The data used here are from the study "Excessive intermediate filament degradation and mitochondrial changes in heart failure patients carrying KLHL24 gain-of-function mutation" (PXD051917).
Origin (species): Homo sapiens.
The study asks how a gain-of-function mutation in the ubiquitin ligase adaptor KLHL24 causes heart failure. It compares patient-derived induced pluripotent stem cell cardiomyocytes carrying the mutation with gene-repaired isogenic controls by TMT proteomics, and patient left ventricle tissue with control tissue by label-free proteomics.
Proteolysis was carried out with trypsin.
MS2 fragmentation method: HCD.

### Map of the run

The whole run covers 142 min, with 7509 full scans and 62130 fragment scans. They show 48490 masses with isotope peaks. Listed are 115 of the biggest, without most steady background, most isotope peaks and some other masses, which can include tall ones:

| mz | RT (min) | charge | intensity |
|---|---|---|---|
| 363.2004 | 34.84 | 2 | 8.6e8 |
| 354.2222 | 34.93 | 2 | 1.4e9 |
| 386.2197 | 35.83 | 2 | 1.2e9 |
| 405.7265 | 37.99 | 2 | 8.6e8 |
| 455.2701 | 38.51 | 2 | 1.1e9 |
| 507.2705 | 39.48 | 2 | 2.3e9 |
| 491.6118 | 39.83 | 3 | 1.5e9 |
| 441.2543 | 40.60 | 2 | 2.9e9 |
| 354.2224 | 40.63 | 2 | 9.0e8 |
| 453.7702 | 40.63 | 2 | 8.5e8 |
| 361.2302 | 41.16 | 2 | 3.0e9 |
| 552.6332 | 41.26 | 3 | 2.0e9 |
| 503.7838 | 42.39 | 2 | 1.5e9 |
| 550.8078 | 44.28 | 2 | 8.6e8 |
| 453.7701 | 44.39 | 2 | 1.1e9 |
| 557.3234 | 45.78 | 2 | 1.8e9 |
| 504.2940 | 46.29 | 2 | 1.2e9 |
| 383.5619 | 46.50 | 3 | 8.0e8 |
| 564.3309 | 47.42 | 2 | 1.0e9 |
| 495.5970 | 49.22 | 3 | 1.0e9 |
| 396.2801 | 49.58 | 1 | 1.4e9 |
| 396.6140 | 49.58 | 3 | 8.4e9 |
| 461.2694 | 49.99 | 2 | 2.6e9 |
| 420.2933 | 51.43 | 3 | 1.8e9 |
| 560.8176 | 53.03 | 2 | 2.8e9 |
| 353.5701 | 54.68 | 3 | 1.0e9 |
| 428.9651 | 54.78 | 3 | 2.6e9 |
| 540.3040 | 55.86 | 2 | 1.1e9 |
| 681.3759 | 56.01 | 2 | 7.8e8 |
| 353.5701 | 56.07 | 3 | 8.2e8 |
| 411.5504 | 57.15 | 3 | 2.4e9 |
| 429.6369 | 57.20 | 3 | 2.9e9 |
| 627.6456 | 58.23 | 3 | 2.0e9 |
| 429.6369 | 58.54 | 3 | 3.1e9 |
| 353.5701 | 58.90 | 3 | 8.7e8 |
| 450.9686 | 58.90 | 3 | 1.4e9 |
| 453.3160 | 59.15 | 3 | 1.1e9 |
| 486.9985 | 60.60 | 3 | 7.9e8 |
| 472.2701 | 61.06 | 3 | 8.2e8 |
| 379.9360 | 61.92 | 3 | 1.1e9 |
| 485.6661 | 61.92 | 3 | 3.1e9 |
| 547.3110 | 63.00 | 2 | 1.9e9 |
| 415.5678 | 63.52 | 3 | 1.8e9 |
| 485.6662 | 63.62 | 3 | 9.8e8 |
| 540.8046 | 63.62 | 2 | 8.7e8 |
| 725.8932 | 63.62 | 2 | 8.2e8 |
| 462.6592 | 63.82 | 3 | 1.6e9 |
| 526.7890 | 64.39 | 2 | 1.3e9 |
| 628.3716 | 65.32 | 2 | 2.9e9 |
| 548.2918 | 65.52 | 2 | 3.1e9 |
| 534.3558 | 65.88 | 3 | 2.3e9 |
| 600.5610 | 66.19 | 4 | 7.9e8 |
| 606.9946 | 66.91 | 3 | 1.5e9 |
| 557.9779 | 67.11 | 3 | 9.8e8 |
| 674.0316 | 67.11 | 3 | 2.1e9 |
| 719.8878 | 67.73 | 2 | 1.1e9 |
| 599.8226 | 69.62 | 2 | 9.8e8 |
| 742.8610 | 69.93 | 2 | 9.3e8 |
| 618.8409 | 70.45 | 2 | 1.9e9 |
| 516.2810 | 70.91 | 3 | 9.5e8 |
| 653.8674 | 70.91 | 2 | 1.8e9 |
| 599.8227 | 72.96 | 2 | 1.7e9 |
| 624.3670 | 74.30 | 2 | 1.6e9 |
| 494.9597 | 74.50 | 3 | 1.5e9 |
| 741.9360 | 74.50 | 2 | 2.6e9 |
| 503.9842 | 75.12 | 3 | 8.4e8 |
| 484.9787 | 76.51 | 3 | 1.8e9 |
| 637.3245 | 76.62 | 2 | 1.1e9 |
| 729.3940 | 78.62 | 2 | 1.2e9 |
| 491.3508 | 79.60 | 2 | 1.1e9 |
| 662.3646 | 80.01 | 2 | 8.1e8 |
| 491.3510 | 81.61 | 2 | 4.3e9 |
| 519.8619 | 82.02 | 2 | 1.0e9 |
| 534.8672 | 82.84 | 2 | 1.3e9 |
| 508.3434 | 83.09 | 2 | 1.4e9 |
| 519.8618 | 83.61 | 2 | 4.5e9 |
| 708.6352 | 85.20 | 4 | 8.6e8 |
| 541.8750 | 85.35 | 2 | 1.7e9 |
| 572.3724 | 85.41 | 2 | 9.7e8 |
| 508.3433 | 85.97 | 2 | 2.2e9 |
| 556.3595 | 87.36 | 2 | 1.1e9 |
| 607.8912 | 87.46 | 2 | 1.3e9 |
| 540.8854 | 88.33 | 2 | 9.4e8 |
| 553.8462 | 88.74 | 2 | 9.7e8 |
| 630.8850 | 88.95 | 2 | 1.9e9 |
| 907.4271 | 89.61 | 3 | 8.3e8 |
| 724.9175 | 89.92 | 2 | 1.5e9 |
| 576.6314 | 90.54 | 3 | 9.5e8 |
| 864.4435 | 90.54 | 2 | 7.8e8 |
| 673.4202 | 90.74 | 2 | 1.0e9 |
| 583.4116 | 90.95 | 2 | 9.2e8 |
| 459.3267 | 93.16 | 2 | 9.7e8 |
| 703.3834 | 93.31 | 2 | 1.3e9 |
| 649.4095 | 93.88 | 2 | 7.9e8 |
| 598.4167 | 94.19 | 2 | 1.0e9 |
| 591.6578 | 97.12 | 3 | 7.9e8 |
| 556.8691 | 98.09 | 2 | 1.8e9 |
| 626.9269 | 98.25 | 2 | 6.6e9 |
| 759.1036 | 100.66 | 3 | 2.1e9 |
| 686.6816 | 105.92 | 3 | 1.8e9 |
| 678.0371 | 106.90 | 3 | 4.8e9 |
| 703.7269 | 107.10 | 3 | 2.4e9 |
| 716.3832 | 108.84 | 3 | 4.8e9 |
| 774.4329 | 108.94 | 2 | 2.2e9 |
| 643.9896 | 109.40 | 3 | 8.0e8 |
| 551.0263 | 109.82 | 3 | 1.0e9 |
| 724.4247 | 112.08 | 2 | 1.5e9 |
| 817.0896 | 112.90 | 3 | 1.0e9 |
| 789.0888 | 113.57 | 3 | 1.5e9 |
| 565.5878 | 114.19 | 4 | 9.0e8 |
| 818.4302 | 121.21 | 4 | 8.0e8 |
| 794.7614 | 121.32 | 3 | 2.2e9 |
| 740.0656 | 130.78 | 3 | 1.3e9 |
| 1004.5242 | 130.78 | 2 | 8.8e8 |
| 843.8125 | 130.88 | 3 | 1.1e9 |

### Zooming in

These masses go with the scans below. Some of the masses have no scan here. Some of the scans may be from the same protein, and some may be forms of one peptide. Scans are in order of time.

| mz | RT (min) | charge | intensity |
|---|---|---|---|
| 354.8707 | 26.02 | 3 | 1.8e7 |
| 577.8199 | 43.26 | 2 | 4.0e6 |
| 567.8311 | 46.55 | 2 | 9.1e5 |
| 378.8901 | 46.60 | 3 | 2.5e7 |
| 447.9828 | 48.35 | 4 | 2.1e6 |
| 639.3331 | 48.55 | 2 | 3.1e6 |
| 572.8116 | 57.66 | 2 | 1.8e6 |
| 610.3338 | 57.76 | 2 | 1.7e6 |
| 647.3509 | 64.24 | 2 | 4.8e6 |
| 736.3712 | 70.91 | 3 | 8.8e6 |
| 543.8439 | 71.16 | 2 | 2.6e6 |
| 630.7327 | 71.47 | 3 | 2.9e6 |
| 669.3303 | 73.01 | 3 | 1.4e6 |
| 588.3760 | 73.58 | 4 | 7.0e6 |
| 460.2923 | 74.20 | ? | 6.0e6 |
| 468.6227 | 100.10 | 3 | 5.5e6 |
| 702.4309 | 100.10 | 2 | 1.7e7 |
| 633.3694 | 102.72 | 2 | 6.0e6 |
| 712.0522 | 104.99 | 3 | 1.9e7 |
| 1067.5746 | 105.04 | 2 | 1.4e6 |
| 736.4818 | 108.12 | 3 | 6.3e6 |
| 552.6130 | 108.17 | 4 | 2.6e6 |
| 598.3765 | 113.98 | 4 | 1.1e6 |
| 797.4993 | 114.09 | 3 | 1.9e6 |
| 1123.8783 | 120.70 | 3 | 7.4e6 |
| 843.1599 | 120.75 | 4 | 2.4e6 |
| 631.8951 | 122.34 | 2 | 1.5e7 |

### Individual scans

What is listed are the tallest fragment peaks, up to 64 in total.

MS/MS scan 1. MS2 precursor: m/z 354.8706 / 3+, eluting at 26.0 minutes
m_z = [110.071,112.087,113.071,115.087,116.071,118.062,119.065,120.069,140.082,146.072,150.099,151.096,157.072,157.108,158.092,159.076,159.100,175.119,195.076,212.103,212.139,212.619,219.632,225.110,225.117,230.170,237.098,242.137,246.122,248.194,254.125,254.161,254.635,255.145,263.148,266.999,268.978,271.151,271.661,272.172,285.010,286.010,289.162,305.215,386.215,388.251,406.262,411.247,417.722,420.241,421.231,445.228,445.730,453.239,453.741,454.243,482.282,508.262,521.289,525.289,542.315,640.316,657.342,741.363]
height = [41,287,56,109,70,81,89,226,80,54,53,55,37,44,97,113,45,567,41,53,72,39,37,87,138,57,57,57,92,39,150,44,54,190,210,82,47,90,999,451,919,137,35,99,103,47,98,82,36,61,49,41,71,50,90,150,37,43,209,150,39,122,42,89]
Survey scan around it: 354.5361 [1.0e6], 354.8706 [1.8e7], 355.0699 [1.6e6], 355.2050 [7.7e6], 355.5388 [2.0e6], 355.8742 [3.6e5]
Candidate sequences: no reliable match

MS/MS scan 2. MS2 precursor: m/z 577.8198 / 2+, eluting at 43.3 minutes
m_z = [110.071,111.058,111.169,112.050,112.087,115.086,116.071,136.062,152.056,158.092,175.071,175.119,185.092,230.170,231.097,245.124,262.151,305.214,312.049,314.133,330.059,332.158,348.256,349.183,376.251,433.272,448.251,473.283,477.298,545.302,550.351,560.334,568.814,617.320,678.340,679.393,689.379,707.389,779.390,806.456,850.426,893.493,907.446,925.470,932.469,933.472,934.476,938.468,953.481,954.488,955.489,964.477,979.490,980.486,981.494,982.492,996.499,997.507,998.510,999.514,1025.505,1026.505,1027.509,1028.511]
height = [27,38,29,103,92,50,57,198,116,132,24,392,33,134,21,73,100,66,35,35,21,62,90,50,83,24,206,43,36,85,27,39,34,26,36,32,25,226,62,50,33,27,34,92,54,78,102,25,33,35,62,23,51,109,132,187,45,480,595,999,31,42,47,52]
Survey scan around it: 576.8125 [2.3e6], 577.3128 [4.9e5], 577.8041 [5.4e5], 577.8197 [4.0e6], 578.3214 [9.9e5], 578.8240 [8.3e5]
Candidate sequences:
1) [TMTpro]-ATTEVSSR (99%)
From: MAD2L1-binding protein (MAD2L1BP, Q15013)
Marked peaks: y(1) at 175.119, y(2) at 262.151, y(3) at 349.183, y(4) at 448.251, y(6) at 678.340, y(7) at 779.390, b(1) at 376.251, b(2) at 477.298, b(4) at 707.389, b(5) at 806.456, b(6) at 893.493, y(1)-NH3 at 158.092, y(2)-NH3 at 245.124, y(3)-NH3 at 332.158, b(3)-H2O at 560.334, b(4)-H2O at 689.379, a(1) at 348.256, a(3) at 550.351, a(4) at 679.393, prec-H2O++ at 568.814, imm R-NH3 at 112.087, whole tag at 305.214

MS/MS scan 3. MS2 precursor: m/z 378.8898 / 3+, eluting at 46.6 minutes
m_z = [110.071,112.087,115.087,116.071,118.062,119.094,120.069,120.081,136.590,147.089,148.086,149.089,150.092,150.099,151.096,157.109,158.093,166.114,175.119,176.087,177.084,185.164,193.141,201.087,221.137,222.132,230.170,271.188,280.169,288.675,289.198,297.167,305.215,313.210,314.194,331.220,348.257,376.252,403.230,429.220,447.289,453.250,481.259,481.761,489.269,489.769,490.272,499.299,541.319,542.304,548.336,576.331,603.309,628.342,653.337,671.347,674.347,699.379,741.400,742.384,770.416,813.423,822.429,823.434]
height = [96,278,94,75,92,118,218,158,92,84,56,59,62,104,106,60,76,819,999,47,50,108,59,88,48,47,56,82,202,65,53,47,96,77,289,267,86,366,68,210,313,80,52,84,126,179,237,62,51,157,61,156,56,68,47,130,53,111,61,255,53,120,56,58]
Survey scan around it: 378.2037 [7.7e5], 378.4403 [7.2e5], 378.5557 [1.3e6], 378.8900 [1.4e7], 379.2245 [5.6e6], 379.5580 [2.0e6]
Candidate sequences:
1) [TMTpro]-AAELDRR (99%)
From: Secretory carrier-associated membrane protein 1 (SCAMP1, O15126)
Marked peaks: y(1) at 175.119, y(2) at 331.220, y(2)++ at 166.114, y(4)++ at 280.169, b(1) at 376.252, b(2) at 447.289, b(3) at 576.331, y(1)-H2O at 157.109, y(1)-NH3 at 158.093, y(2)-H2O at 313.210, y(2)-NH3 at 314.194, y(3)-NH3 at 429.220, y(4)-H2O at 541.319, y(4)-NH3 at 542.304, y(5)-NH3 at 671.347, y(6)-H2O at 741.400, y(6)-NH3 at 742.384, a(1) at 348.257, a(3) at 548.336, AE internal at 201.087, imm R-NH3 at 112.087, whole tag at 305.215

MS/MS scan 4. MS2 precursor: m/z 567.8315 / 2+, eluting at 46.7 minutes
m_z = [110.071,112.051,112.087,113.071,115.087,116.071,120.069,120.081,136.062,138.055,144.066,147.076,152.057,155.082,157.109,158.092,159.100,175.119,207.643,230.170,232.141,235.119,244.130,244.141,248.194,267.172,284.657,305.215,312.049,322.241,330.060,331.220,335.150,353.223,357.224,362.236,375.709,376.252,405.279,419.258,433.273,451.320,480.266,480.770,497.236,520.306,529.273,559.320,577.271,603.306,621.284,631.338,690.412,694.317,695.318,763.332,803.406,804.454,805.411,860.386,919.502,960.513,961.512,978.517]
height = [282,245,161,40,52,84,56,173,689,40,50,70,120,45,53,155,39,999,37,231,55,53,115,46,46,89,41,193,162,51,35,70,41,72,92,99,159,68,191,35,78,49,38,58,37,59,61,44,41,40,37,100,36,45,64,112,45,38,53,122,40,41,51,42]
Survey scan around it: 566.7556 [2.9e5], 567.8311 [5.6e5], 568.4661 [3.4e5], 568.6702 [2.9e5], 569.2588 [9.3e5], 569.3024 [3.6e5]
Same neutral mass as scan 3, at another charge and at about the same time. Recurring here: that scan's b(1), y(1) and y(2).
Candidate sequences:
1) [TMTpro]-AAELDRR (85%)
From: Secretory carrier-associated membrane protein 1 (SCAMP1, O15126)
Marked peaks: y(1) at 175.119, y(2) at 331.220, y(4) at 559.320, b(1) at 376.252, b(5) at 804.454, b(6)++ at 480.770, y(1)-H2O at 157.109, y(1)-NH3 at 158.092, imm R-NH3 at 112.087, whole tag at 305.215

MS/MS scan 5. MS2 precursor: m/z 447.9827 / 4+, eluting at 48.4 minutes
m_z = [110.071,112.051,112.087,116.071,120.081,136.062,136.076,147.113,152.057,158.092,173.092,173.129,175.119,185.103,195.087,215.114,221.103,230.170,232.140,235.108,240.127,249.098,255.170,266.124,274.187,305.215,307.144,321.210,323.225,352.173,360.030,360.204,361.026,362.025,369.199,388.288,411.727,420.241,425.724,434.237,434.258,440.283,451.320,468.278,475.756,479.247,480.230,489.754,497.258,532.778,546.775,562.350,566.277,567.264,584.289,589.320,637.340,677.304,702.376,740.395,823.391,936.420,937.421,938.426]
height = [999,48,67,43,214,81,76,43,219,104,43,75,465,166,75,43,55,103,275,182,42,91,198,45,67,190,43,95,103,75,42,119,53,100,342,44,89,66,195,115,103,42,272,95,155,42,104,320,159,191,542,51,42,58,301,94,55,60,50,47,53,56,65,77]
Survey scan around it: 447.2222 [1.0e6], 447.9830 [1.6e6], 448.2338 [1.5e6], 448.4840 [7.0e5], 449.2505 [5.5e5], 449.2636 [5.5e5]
Candidate sequences:
1) [TMTpro]-EREMQNLSQHGR (99%)
From: Secretory carrier-associated membrane protein 1 (SCAMP1, O15126)
Marked peaks: y(1) at 175.119, y(2) at 232.140, y(3) at 369.199, y(3)++ at 185.103, y(4) at 497.258, y(5) at 584.289, b(1) at 434.258, b(3)++ at 360.204, b(4)++ at 425.724, b(5)++ at 489.754, b(6)++ at 546.775, y(1)-NH3 at 158.092, y(2)-NH3 at 215.114, y(3)-NH3 at 352.173, y(4)-H2O at 479.247, y(4)-NH3 at 480.230, y(5)-H2O at 566.277, y(5)-NH3 at 567.264, b(3)-NH3 at 702.376, HG internal at 195.087, QH internal at 266.124, imm H at 110.071, imm R-NH3 at 112.087, whole tag at 305.215

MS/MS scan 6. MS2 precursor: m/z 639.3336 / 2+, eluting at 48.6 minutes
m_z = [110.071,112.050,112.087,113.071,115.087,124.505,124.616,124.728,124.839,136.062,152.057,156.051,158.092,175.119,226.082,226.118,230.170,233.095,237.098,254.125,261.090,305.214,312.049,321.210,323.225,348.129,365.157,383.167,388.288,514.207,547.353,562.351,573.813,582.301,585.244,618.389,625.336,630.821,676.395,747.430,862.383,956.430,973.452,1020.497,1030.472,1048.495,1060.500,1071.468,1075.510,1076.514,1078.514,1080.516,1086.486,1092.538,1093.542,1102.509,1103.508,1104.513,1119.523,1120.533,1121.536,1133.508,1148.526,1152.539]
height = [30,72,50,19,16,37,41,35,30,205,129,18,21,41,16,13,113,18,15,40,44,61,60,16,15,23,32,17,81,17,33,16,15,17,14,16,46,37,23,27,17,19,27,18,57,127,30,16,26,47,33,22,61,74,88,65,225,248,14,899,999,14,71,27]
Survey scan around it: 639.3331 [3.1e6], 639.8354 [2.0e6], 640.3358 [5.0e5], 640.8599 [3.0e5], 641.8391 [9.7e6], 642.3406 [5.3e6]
Candidate sequences: unidentified

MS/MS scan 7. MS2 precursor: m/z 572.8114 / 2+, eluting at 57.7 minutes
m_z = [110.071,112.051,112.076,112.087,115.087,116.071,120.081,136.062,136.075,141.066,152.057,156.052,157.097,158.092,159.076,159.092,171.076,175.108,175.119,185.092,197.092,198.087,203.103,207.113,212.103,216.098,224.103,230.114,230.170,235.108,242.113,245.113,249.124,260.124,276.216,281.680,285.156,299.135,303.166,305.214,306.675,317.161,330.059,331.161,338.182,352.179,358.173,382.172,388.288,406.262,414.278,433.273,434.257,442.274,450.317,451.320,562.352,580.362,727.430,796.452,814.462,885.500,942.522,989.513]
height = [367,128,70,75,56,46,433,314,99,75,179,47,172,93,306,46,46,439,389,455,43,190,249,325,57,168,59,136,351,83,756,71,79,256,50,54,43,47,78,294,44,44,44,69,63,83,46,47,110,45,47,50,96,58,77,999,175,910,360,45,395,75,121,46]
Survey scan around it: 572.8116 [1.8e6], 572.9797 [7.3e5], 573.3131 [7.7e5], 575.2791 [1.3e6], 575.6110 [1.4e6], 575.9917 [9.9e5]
Candidate sequences:
1) TTGASFEK[TMTpro] (99%)
From: Secretory carrier-associated membrane protein 1 (SCAMP1, O15126)
Marked peaks: y(1) at 451.320, y(2) at 580.362, y(3) at 727.430, y(4) at 814.462, y(5) at 885.500, y(6) at 942.522, b(2) at 203.103, b(3) at 260.124, b(4) at 331.161, y(2)-H2O at 562.352, y(4)-H2O at 796.452, b(2)-H2O at 185.092, b(3)-H2O at 242.113, a(2) at 175.108, a(4) at 303.166, TG-H2O internal at 141.066, TG internal at 159.076, GAS-H2O internal at 198.087, SF-CO internal at 207.113, TGA-H2O internal at 212.103, GAS internal at 216.098, TGA internal at 230.114, SF internal at 235.108, imm F at 120.081, whole tag at 305.214

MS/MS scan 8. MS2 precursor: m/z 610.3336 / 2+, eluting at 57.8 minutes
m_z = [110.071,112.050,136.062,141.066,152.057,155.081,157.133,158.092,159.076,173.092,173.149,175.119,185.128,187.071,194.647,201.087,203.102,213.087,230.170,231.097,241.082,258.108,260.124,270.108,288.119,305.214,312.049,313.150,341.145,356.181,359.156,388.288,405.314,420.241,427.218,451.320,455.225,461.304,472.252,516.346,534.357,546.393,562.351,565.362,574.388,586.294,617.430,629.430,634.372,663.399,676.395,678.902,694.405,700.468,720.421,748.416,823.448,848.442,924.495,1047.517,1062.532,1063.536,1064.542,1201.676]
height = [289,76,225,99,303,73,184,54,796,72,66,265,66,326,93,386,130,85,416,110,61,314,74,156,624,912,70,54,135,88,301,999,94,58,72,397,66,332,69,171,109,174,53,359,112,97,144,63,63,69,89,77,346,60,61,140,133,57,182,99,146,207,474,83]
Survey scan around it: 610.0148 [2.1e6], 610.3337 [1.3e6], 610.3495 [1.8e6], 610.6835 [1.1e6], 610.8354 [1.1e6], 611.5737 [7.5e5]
Candidate sequences:
1) [TMTpro]-SLENPAER (90%)
From: Tax1-binding protein 1 (TAX1BP1, Q86VP1)
Marked peaks: y(1) at 175.119, y(4) at 472.252, y(5) at 586.294, b(3) at 634.372, b(4) at 748.416, y(1)-NH3 at 158.092, y(4)-NH3 at 455.225, a(4) at 720.421, whole tag at 305.214

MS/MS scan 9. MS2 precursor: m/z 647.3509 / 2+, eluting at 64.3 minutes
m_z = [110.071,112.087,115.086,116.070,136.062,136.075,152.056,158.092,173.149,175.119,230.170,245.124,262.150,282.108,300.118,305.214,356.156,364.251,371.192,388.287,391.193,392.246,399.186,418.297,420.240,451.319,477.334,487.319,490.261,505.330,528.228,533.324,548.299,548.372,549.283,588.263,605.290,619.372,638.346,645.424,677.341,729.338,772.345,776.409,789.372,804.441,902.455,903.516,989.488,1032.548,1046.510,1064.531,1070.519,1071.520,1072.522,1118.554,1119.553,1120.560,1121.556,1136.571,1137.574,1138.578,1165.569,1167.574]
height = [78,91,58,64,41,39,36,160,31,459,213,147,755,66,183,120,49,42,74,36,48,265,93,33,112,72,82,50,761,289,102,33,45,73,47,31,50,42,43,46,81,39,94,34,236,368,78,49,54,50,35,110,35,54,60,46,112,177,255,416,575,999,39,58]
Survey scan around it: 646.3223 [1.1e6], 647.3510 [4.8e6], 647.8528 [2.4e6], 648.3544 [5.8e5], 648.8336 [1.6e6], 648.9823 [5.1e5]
Candidate sequences:
1) [TMTpro]-SLPSDVESR (99%)
From: DNA-directed RNA polymerase I subunit RPA49 (POLR1E, Q9GZS1)
Marked peaks: y(1) at 175.119, y(2) at 262.150, y(3) at 391.193, y(4) at 490.261, y(5) at 605.290, y(7) at 789.372, y(8) at 902.455, b(1) at 392.246, b(2) at 505.330, b(5) at 804.441, b(6) at 903.516, b(7) at 1032.548, y(1)-NH3 at 158.092, y(2)-NH3 at 245.124, y(5)-NH3 at 588.263, y(7)-NH3 at 772.345, b(2)-H2O at 487.319, a(1) at 364.251, a(2) at 477.334, prec-H2O++ at 638.346, PSD-H2O internal at 282.108, PSD internal at 300.118, PSDV internal at 399.186, PSDVE internal at 528.228, imm R-NH3 at 112.087, whole tag at 305.214

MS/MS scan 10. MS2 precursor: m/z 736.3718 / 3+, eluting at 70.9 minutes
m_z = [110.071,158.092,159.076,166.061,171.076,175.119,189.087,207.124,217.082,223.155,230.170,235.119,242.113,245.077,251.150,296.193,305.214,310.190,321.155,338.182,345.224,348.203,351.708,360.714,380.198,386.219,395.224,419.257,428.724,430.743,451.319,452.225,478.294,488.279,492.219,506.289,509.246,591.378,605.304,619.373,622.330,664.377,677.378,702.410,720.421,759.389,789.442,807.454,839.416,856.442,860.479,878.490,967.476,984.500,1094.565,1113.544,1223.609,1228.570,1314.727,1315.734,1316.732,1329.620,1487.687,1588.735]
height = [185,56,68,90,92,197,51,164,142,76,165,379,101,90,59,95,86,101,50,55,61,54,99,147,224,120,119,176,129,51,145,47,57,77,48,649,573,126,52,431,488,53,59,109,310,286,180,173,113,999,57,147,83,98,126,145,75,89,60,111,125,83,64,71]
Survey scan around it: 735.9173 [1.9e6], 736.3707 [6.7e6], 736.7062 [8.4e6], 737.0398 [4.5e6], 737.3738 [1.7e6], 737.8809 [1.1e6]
Candidate sequences:
1) [TMTpro]-NSITSATDEQPHIGNYR (99%)
From: Serine/threonine-protein kinase MARK1 (MARK1, Q9P0L2)
Marked peaks: y(1) at 175.119, y(2) at 338.182, y(3) at 452.225, y(4) at 509.246, y(5) at 622.330, y(6) at 759.389, y(6)++ at 380.198, y(7) at 856.442, y(7)++ at 428.724, y(8) at 984.500, y(9) at 1113.544, y(10) at 1228.570, y(11) at 1329.620, y(13) at 1487.687, y(14) at 1588.735, b(1) at 419.257, b(2) at 506.289, b(3) at 619.373, b(4) at 720.421, b(5) at 807.454, b(6) at 878.490, b(8) at 1094.565, b(9) at 1223.609, y(1)-NH3 at 158.092, y(2)-NH3 at 321.155, y(4)-NH3 at 492.219, y(5)-NH3 at 605.304, y(7)-NH3 at 839.416, y(8)-NH3 at 967.476, b(2)-H2O at 488.279, b(4)-H2O at 702.410, b(5)-H2O at 789.442, b(6)-H2O at 860.479, a(2) at 478.294, a(3) at 591.378, SA internal at 159.076, TS-H2O internal at 171.076, TS internal at 189.087, PH-CO internal at 207.124, TD internal at 217.082, HI-CO internal at 223.155, PH internal at 235.119, DE internal at 245.077, HI internal at 251.150, PHI internal at 348.203, imm H at 110.071, whole tag at 305.214

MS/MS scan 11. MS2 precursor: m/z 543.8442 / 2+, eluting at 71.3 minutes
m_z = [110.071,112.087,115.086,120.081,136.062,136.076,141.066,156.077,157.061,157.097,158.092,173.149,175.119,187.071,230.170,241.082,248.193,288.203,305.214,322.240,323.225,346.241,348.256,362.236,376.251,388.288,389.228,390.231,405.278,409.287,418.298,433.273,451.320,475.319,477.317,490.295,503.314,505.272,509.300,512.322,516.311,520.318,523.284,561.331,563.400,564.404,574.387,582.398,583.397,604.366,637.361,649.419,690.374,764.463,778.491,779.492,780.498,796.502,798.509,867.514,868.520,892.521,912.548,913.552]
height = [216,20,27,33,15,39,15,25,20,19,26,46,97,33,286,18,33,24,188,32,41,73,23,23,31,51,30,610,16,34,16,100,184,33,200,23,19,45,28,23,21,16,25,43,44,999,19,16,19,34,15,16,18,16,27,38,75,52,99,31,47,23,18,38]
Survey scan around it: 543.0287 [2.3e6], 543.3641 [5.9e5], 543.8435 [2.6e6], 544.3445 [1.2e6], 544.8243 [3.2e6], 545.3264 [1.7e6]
Candidate sequences: no peptide assigned

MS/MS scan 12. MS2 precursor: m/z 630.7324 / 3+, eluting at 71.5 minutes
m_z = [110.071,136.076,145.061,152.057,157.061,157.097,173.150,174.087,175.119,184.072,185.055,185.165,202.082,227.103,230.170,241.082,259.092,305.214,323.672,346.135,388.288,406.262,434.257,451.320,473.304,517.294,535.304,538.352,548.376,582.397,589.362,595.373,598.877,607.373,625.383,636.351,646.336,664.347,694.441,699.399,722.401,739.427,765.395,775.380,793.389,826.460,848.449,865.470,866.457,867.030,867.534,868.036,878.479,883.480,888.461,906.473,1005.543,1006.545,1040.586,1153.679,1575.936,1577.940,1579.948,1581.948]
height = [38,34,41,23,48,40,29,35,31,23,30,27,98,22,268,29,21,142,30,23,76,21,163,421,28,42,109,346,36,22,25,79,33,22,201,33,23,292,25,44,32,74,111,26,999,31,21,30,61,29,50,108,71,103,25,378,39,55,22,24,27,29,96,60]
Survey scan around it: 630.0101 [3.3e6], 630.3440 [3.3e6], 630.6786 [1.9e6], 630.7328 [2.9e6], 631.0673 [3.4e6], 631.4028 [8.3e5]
Candidate sequences:
1) [TMTpro]-K[TMTpro]LGSTTVGSK[TMTpro] (99%)
From: Serine/threonine-protein kinase MARK1 (MARK1, Q9P0L2)
Marked peaks: y(1) at 451.320, y(2) at 538.352, y(3) at 595.373, y(4) at 694.441, y(8) at 1040.586, y(9) at 1153.679, b(6)++ at 598.877, whole tag at 305.214
Probably mixed in: [TMTpro]-ETEELVGSNSSK[TMTpro] (3+, m/z 630.01): b(2) at 535.304, y(3) at 625.383, b(3) at 664.347, y(4) at 739.427, b(4) at 793.389, y(5) at 826.460, y(6) at 883.480, b(5) at 906.473, b(6) at 1005.543

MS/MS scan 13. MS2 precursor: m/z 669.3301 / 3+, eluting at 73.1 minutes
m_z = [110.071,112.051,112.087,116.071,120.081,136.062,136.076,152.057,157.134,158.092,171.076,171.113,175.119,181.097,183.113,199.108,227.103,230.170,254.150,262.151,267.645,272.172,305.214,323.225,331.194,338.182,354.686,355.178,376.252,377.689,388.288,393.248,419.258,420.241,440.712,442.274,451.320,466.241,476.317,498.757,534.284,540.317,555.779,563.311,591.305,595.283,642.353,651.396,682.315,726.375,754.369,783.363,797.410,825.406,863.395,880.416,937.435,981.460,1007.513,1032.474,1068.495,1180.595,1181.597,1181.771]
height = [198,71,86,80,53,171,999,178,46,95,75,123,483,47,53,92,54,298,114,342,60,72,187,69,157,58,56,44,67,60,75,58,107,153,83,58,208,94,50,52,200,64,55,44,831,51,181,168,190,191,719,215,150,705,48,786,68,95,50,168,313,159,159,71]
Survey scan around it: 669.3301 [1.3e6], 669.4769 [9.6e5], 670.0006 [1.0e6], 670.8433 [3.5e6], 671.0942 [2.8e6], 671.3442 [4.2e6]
Candidate sequences:
1) [TMTpro]-NN[Deamidated]GYAISTPTSEQYR (75%)
2) [TMTpro]-N[Deamidated]NGYAISTPTSEQYR (25%)
From: 2-oxoisovalerate dehydrogenase subunit alpha, mitochondrial (BCKDHA, P12694)
Marked peaks for the leading candidate: y(1) at 175.119, y(2) at 338.182, y(3) at 466.241, y(4) at 595.283, y(5) at 682.315, y(6) at 783.363, y(7) at 880.416, y(7)++ at 440.712, y(8) at 981.460, y(9) at 1068.495, b(1) at 419.258, b(2) at 534.284, b(3) at 591.305, b(4) at 754.369, b(5) at 825.406, y(1)-NH3 at 158.092, y(7)-NH3 at 863.395, b(7)-H2O at 1007.513, a(3) at 563.311, a(4) at 726.375, a(5) at 797.410, TP-CO internal at 171.113, TP-H2O internal at 181.097, TP internal at 199.108, imm R-NH3 at 112.087, imm Y at 136.076, whole tag at 305.214

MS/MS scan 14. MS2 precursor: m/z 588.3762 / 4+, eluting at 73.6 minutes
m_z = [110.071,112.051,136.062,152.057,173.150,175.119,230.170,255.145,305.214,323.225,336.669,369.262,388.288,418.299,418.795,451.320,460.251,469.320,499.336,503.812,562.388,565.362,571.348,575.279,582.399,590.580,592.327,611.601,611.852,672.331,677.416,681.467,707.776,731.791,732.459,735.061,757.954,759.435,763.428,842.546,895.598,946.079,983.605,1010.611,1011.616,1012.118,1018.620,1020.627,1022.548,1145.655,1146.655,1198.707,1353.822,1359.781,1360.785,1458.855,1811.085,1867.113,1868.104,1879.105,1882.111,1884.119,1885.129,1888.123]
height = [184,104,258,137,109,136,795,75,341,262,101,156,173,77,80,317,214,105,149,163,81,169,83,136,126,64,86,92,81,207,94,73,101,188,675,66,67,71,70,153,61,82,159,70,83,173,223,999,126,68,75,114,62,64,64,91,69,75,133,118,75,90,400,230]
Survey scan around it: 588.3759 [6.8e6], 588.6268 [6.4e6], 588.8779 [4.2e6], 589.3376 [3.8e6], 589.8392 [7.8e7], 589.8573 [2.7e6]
Candidate sequences:
1) [TMTpro]-K[TMTpro]VTLSTDK[TMTpro]NK[TMTpro] (90%)
From: Isoleucine--tRNA ligase, cytoplasmic (IARS1, P41252)
Marked peaks: y(1) at 451.320, y(2) at 565.362, y(3)++ at 499.336, y(8)++ at 757.954, b(1)++ at 369.262, b(2)++ at 418.795, b(3)++ at 469.320, b(7) at 1353.822, b(7)++ at 677.416, whole tag at 305.214

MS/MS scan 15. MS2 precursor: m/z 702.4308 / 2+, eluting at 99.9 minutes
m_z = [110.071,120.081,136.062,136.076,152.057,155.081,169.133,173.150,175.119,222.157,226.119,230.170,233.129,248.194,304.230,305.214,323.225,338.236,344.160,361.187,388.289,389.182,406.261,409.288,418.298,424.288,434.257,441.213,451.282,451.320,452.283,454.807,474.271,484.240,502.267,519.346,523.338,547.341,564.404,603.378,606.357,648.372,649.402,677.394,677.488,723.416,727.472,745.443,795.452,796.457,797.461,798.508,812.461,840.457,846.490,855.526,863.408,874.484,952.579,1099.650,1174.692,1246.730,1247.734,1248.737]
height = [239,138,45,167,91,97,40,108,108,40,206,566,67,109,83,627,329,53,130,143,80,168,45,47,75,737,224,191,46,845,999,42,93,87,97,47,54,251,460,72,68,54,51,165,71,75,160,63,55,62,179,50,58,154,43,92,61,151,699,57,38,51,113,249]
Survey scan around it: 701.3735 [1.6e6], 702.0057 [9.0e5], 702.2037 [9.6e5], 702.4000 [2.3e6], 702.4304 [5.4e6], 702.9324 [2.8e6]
Candidate sequences:
1) [TMTpro]-FPGAYLK[TMTpro] (99%)
From: Isoleucine--tRNA ligase, cytoplasmic (IARS1, P41252)
Marked peaks: y(1) at 451.320, y(2) at 564.404, y(3) at 727.472, y(4) at 798.508, y(5) at 855.526, y(6) at 952.579, b(1) at 452.283, b(3) at 606.357, b(4) at 677.394, b(5) at 840.457, a(1) at 424.288, a(4) at 649.402, a(5) at 812.461, PG internal at 155.081, PGA internal at 226.119, PGAY internal at 389.182, PGAYL internal at 502.267, imm F at 120.081, imm Y at 136.076, whole tag at 305.214

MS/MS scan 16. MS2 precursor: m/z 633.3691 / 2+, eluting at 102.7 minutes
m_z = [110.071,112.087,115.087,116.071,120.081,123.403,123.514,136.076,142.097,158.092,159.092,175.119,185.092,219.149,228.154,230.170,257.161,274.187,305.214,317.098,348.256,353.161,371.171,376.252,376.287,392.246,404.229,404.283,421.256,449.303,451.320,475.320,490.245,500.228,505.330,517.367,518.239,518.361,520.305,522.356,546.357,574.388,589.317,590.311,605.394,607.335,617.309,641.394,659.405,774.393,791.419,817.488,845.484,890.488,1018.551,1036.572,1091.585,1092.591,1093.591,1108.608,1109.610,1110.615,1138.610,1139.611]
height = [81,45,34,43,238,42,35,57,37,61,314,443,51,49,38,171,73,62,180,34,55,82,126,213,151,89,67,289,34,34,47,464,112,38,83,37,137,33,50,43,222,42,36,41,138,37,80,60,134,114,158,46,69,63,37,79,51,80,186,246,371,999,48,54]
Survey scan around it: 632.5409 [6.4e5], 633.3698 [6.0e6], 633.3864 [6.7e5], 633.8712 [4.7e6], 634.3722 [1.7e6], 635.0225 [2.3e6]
Candidate sequences:
1) [TMTpro]-AVPSWFVR (99%)
From: Isoleucine--tRNA ligase, cytoplasmic (IARS1, P41252)
Marked peaks: y(1) at 175.119, y(2) at 274.187, y(3) at 421.256, y(4) at 607.335, y(6) at 791.419, y(7) at 890.488, b(1) at 376.252, b(2) at 475.320, b(4) at 659.405, b(5) at 845.484, y(1)-NH3 at 158.092, y(2)-NH3 at 257.161, y(3)-NH3 at 404.229, y(4)-NH3 at 590.311, y(6)-NH3 at 774.393, b(4)-H2O at 641.394, a(1) at 348.256, a(5) at 817.488, PSW-H2O internal at 353.161, PSW internal at 371.171, PSWF internal at 518.239, PSWFV internal at 617.309, imm R-NH3 at 112.087, imm F at 120.081, imm W at 159.092, whole tag at 305.214

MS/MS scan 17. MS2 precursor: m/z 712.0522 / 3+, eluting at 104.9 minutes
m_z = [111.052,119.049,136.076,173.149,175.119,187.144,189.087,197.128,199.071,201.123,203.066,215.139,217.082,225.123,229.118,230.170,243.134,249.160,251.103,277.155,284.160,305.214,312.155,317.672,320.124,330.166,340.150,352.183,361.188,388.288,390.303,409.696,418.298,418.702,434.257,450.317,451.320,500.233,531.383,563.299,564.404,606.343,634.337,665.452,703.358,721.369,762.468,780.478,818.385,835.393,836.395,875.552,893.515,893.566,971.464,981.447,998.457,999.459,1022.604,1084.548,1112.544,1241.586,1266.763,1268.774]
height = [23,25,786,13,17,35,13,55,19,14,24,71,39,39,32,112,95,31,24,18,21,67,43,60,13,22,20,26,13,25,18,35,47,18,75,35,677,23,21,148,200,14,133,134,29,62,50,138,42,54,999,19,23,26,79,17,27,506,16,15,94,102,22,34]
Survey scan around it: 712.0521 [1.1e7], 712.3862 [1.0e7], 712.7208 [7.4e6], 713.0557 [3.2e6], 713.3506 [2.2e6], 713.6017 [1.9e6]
Candidate sequences:
1) [TMTpro]-EEASDYLELDTIK[TMTpro] (99%)
From: Endoplasmin (HSP90B1, P14625)
Marked peaks: y(1) at 451.320, y(2) at 564.404, y(3) at 665.452, y(4) at 780.478, y(5) at 893.566, y(6) at 1022.604, b(1) at 434.257, b(2) at 563.299, b(3) at 634.337, b(4) at 721.369, b(5) at 836.395, b(6) at 999.459, b(7) at 1112.544, b(8) at 1241.586, y(4)-H2O at 762.468, y(5)-H2O at 875.552, b(4)-H2O at 703.358, b(5)-H2O at 818.385, b(6)-H2O at 981.447, a(3) at 606.343, a(6) at 971.464, a(7) at 1084.548, TI-CO internal at 187.144, DT-CO internal at 189.087, TI-H2O internal at 197.128, DT-H2O internal at 199.071, LD-CO internal at 201.123, SD internal at 203.066, TI internal at 215.139, DT internal at 217.082, LE-H2O internal at 225.123, LD internal at 229.118, LE internal at 243.134, YL-CO internal at 249.160, YL internal at 277.155, LDT-H2O internal at 312.155, LDT internal at 330.166, imm Y at 136.076, whole tag at 305.214

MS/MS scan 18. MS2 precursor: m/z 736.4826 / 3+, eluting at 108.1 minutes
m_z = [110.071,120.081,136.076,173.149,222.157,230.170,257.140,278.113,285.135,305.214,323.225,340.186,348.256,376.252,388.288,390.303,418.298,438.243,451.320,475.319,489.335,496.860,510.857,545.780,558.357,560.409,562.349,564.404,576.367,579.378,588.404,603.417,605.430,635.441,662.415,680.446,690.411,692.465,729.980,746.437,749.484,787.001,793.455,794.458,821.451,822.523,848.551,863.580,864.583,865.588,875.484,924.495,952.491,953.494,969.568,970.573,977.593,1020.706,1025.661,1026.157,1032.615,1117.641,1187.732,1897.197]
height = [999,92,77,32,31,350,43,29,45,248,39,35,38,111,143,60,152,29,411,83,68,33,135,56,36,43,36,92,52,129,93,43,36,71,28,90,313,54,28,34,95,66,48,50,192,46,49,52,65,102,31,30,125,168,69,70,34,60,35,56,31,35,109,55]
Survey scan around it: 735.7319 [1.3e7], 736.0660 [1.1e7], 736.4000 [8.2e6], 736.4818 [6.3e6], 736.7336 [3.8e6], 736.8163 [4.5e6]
Candidate sequences:
1) [TMTpro]-LGLK[TMTpro]PLEVNAIK[TMTpro] (99%)
From: U4/U6.U5 tri-snRNP-associated protein 1 (SART1, O43290)
Marked peaks: y(1) at 451.320, y(2) at 564.404, y(3) at 635.441, y(4) at 749.484, y(5) at 848.551, y(6) at 977.593, y(8) at 1187.732, b(1) at 418.298, b(2) at 475.319, b(3) at 588.404, b(4) at 1020.706, b(4)++ at 510.857, b(7)++ at 680.446, b(8)++ at 729.980, b(9)++ at 787.001, b(10)++ at 822.523, a(1) at 390.303, a(3) at 560.409, PLE internal at 340.186, GLK[TMTpro] internal at 603.417, whole tag at 305.214
Probably mixed in: [TMTpro]-ALSNMMHFGGYIQK[TMTpro] (3+, m/z 735.73): b(2) at 489.335, b(3) at 576.367, y(2) at 579.378, b(4) at 690.411, y(3) at 692.465, b(5) at 821.451, b(6) at 952.491, y(6) at 969.568

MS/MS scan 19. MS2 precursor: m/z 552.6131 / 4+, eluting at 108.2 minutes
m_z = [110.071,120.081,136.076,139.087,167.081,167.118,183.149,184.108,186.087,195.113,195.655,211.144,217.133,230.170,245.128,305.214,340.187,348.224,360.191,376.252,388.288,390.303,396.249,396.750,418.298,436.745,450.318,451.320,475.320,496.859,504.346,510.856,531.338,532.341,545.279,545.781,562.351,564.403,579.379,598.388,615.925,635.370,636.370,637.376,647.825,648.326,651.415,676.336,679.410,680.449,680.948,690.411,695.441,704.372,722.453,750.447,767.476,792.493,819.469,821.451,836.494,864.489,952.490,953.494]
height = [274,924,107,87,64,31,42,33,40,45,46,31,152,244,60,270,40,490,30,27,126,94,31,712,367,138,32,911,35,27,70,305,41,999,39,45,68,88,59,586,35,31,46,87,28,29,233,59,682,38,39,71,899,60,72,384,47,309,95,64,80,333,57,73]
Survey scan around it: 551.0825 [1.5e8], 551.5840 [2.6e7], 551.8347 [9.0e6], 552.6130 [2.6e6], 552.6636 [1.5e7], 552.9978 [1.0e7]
Same neutral mass as scan 18, at another charge and at about the same time. The peaks in common include scan 18's b(1), b(2), b(4)++, b(7)++, y(1) and y(2).
Candidate sequences:
1) [TMTpro]-LGLK[TMTpro]PLEVNAIK[TMTpro] (99%)
From: U4/U6.U5 tri-snRNP-associated protein 1 (SART1, O43290)
Marked peaks: y(1) at 451.320, y(2) at 564.403, b(1) at 418.298, b(2) at 475.320, b(4)++ at 510.856, b(6)++ at 615.925, b(7)++ at 680.449, a(1) at 390.303, whole tag at 305.214, b(7)++ isotope at 680.948
Probably mixed in: [TMTpro]-LNFANPPFK[TMTpro] (3+, m/z 552.66): b(2) at 532.341, y(2) at 598.388, b(3) at 679.410, y(3) at 695.441, b(4) at 750.447, y(4) at 792.493, b(5) at 864.489

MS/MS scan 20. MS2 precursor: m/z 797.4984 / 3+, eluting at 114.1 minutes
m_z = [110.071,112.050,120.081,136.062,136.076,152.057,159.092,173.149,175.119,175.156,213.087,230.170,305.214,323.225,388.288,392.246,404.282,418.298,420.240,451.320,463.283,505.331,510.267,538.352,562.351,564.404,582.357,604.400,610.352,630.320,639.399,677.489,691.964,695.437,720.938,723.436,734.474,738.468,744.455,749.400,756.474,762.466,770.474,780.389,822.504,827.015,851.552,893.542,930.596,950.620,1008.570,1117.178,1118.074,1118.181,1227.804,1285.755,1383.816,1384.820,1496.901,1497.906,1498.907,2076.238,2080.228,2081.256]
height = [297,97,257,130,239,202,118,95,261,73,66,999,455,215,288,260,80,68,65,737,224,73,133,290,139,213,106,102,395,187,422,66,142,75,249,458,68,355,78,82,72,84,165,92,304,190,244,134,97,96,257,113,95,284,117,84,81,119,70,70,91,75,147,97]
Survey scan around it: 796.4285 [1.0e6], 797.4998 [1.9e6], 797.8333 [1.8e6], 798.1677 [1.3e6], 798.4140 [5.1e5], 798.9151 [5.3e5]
Candidate sequences:
1) [TMTpro]-SAFLVADK[TMTpro]VIVTSK[TMTpro] (99%)
From: Endoplasmin (HSP90B1, P14625)
Marked peaks: y(1) at 451.320, y(2) at 538.352, y(3) at 639.399, y(4) at 738.468, y(5) at 851.552, y(6) at 950.620, y(7)++ at 691.964, b(1) at 392.246, b(2) at 463.283, b(3) at 610.352, b(4) at 723.436, b(5) at 822.504, b(6) at 893.542, b(7) at 1008.570, b(8)++ at 720.938, b(9)++ at 770.474, b(10)++ at 827.015, a(3) at 582.357, a(4) at 695.437, imm F at 120.081, whole tag at 305.214

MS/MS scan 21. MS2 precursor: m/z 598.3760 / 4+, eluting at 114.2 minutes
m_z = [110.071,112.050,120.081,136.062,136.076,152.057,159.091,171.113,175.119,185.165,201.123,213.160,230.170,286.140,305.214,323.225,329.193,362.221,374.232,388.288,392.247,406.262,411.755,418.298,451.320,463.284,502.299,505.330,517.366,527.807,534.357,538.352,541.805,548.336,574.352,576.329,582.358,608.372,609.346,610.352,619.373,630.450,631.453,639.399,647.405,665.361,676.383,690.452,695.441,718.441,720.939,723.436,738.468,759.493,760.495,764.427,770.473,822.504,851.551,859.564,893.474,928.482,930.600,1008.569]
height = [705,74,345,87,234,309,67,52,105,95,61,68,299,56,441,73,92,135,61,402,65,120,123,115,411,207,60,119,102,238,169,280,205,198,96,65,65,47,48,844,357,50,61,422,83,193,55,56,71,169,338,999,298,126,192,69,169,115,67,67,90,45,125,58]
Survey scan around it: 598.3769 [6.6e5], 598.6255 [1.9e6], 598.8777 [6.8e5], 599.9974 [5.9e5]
The same neutral mass as scan 20, at another charge and at about the same time. Recurring here: scan 20's b(7), b(8)++, b(9)++, y(1), y(2), y(3), y(4) and y(5).
Candidate sequences:
1) [TMTpro]-SAFLVADK[TMTpro]VIVTSK[TMTpro] (99%)
From: Endoplasmin (HSP90B1, P14625)
Marked peaks: y(1) at 451.320, y(2) at 538.352, y(3) at 639.399, y(4) at 738.468, y(5) at 851.551, b(1) at 392.247, b(2) at 463.284, b(3) at 610.352, b(4) at 723.436, b(5) at 822.504, b(7) at 1008.569, b(8)++ at 720.939, b(9)++ at 770.473, a(3) at 582.358, a(4) at 695.441, VA internal at 171.113, LV-CO internal at 185.165, VT internal at 201.123, LV internal at 213.160, VAD internal at 286.140, DK[TMTpro] internal at 548.336, ADK[TMTpro] internal at 619.373, DK[TMTpro]V internal at 647.405, VADK[TMTpro] internal at 718.441, imm F at 120.081, whole tag at 305.214

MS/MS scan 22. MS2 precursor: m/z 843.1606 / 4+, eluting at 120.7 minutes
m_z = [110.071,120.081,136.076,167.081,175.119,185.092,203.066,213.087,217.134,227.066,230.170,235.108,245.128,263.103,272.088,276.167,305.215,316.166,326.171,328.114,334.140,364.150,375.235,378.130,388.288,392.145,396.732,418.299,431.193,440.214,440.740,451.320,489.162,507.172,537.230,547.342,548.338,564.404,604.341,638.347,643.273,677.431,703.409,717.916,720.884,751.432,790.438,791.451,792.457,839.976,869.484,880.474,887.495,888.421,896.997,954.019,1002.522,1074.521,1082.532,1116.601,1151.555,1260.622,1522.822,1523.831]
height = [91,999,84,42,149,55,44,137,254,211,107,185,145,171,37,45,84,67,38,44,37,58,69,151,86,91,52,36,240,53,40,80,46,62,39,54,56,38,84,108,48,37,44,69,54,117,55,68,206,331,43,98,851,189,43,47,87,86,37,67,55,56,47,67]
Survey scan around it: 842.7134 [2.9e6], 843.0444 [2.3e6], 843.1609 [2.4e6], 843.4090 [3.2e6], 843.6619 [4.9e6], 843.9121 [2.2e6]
Candidate sequences:
1) [Acetyl]-SDFDSNPFADPDLNNPFK[TMTpro]DPSVTQVTR (99%)
From: Secretory carrier-associated membrane protein 1 (SCAMP1, O15126)
Marked peaks: y(1) at 175.119, y(2) at 276.167, y(3) at 375.235, y(5) at 604.341, y(6) at 703.409, y(7) at 790.438, y(8) at 887.495, y(9) at 1002.522, y(10)++ at 717.916, y(11)++ at 791.451, y(12)++ at 839.976, y(13)++ at 896.997, y(14)++ at 954.019, y(17)++ at 1116.601, b(3) at 392.145, b(4) at 507.172, y(8)-H2O at 869.484, b(2)-H2O at 227.066, b(4)-H2O at 489.162, a(3) at 364.150, PS-H2O internal at 167.081, PS internal at 185.092, DS internal at 203.066, DP internal at 213.087, PF-CO internal at 217.134, DF-CO internal at 235.108, PF internal at 245.128, DF internal at 263.103, PFA internal at 316.166, PDL internal at 326.171, DPD internal at 328.114, FAD internal at 334.140, DFD internal at 378.130, PFAD internal at 431.193, PDLN internal at 440.214, K[TMTpro]D internal at 548.338, PFADPD internal at 643.273, PFK[TMTpro] internal at 677.431, PFK[TMTpro]D internal at 792.457, imm F at 120.081, whole tag at 305.215
Probably mixed in: [TMTpro]-GEFLESDSVSVSVPWDDSLR (3+, m/z 843.42): b(3) at 638.347, b(4) at 751.432, b(5) at 880.474, y(7) at 888.421, y(9) at 1074.521, b(7) at 1082.532, y(11) at 1260.622

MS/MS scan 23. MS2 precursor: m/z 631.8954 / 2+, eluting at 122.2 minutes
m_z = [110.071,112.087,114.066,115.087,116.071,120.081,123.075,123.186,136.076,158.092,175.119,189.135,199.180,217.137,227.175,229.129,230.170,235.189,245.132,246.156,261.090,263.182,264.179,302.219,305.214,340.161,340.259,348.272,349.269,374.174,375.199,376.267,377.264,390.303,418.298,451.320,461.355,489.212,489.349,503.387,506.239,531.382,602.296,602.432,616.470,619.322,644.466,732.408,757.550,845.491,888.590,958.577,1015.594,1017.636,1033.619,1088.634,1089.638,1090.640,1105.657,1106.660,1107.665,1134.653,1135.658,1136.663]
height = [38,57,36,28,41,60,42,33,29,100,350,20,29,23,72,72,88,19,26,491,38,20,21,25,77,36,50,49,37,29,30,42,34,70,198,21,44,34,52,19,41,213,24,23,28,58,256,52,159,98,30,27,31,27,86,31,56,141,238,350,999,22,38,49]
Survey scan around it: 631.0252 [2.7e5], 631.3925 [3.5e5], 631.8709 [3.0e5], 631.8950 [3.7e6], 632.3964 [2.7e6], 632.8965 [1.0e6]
Candidate sequences:
1) [TMTpro]-LLILMEAR (99%)
From: Isoleucine--tRNA ligase, cytoplasmic (IARS1, P41252)
Marked peaks: y(1) at 175.119, y(2) at 246.156, y(3) at 375.199, y(4) at 506.239, y(5) at 619.322, y(6) at 732.408, y(7) at 845.491, b(1) at 418.298, b(2) at 531.382, b(3) at 644.466, b(4) at 757.550, b(5) at 888.590, b(6) at 1017.636, y(1)-NH3 at 158.092, y(2)-NH3 at 229.129, y(4)-NH3 at 489.212, y(5)-NH3 at 602.296, a(1) at 390.303, a(2) at 503.387, a(3) at 616.470, LI-CO internal at 199.180, LM-CO internal at 217.137, LI internal at 227.175, LM internal at 245.132, ME internal at 261.090, LIL internal at 340.259, LME internal at 374.174, imm R-NH3 at 112.087, whole tag at 305.214

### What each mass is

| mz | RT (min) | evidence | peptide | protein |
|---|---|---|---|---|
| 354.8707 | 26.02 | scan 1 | unlabelled | - |
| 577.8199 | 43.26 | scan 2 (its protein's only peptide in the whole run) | [TMTpro]-ATTEVSSR | MAD2L1BP (rests on one peptide) |
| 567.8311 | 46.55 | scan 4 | [TMTpro]-AAELDRR | SCAMP1 |
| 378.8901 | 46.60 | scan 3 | [TMTpro]-AAELDRR | SCAMP1 |
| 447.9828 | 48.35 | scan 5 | [TMTpro]-EREMQNLSQHGR | SCAMP1 |
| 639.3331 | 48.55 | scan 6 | unlabelled | - |
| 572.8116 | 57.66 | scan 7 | TTGASFEK[TMTpro] | SCAMP1 |
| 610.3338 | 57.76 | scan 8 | [TMTpro]-SLENPAER | TAX1BP1 |
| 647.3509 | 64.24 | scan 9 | [TMTpro]-SLPSDVESR | POLR1E |
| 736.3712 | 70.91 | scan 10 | [TMTpro]-NSITSATDEQPHIGNYR | MARK1 |
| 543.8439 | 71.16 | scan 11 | unlabelled | - |
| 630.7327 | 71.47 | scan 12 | [TMTpro]-K[TMTpro]LGSTTVGSK[TMTpro] | MARK1 |
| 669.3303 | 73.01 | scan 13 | [TMTpro]-NN[Deamidated]GYAISTPTSEQYR (site uncertain) | BCKDHA |
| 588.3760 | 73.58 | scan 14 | [TMTpro]-K[TMTpro]VTLSTDK[TMTpro]NK[TMTpro] | IARS1 |
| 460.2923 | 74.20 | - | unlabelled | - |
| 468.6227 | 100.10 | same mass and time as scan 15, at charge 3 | [TMTpro]-FPGAYLK[TMTpro] | IARS1 |
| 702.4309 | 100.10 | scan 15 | [TMTpro]-FPGAYLK[TMTpro] | IARS1 |
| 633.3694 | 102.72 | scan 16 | [TMTpro]-AVPSWFVR | IARS1 |
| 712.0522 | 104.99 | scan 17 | [TMTpro]-EEASDYLELDTIK[TMTpro] | HSP90B1 |
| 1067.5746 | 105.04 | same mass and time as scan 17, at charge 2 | [TMTpro]-EEASDYLELDTIK[TMTpro] | HSP90B1 |
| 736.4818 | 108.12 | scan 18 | [TMTpro]-LGLK[TMTpro]PLEVNAIK[TMTpro] | SART1 |
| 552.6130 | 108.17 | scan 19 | [TMTpro]-LGLK[TMTpro]PLEVNAIK[TMTpro] | SART1 |
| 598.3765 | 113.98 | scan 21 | [TMTpro]-SAFLVADK[TMTpro]VIVTSK[TMTpro] | HSP90B1 |
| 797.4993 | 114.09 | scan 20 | [TMTpro]-SAFLVADK[TMTpro]VIVTSK[TMTpro] | HSP90B1 |
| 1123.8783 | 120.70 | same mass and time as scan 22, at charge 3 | [Acetyl]-SDFDSNPFADPDLNNPFK[TMTpro]DPSVTQVTR | SCAMP1 |
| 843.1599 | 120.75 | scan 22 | [Acetyl]-SDFDSNPFADPDLNNPFK[TMTpro]DPSVTQVTR | SCAMP1 |
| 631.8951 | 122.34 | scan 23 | [TMTpro]-LLILMEAR | IARS1 |

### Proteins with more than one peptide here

- Scans 3, 4, 5, 7 and 22: 4 peptides of Secretory carrier-associated membrane protein 1 (SCAMP1, O15126). These scans cover residues 2-28, 98-116 and 291-298 of its 338 residues.
- Scans 10 and 12: 2 peptides of Serine/threonine-protein kinase MARK1 (MARK1, Q9P0L2). These scans cover residues 45-61 and 460-469 of its 795 residues.
- Scans 14, 15, 16 and 23: 4 peptides of Isoleucine--tRNA ligase, cytoplasmic (IARS1, P41252). These scans cover residues 255-262, 279-285, 411-418 and 878-887 of its 1262 residues.
- Scans 17, 20 and 21: 2 peptides of Endoplasmin (HSP90B1, P14625). These scans cover residues 201-214 and 253-265 of its 803 residues.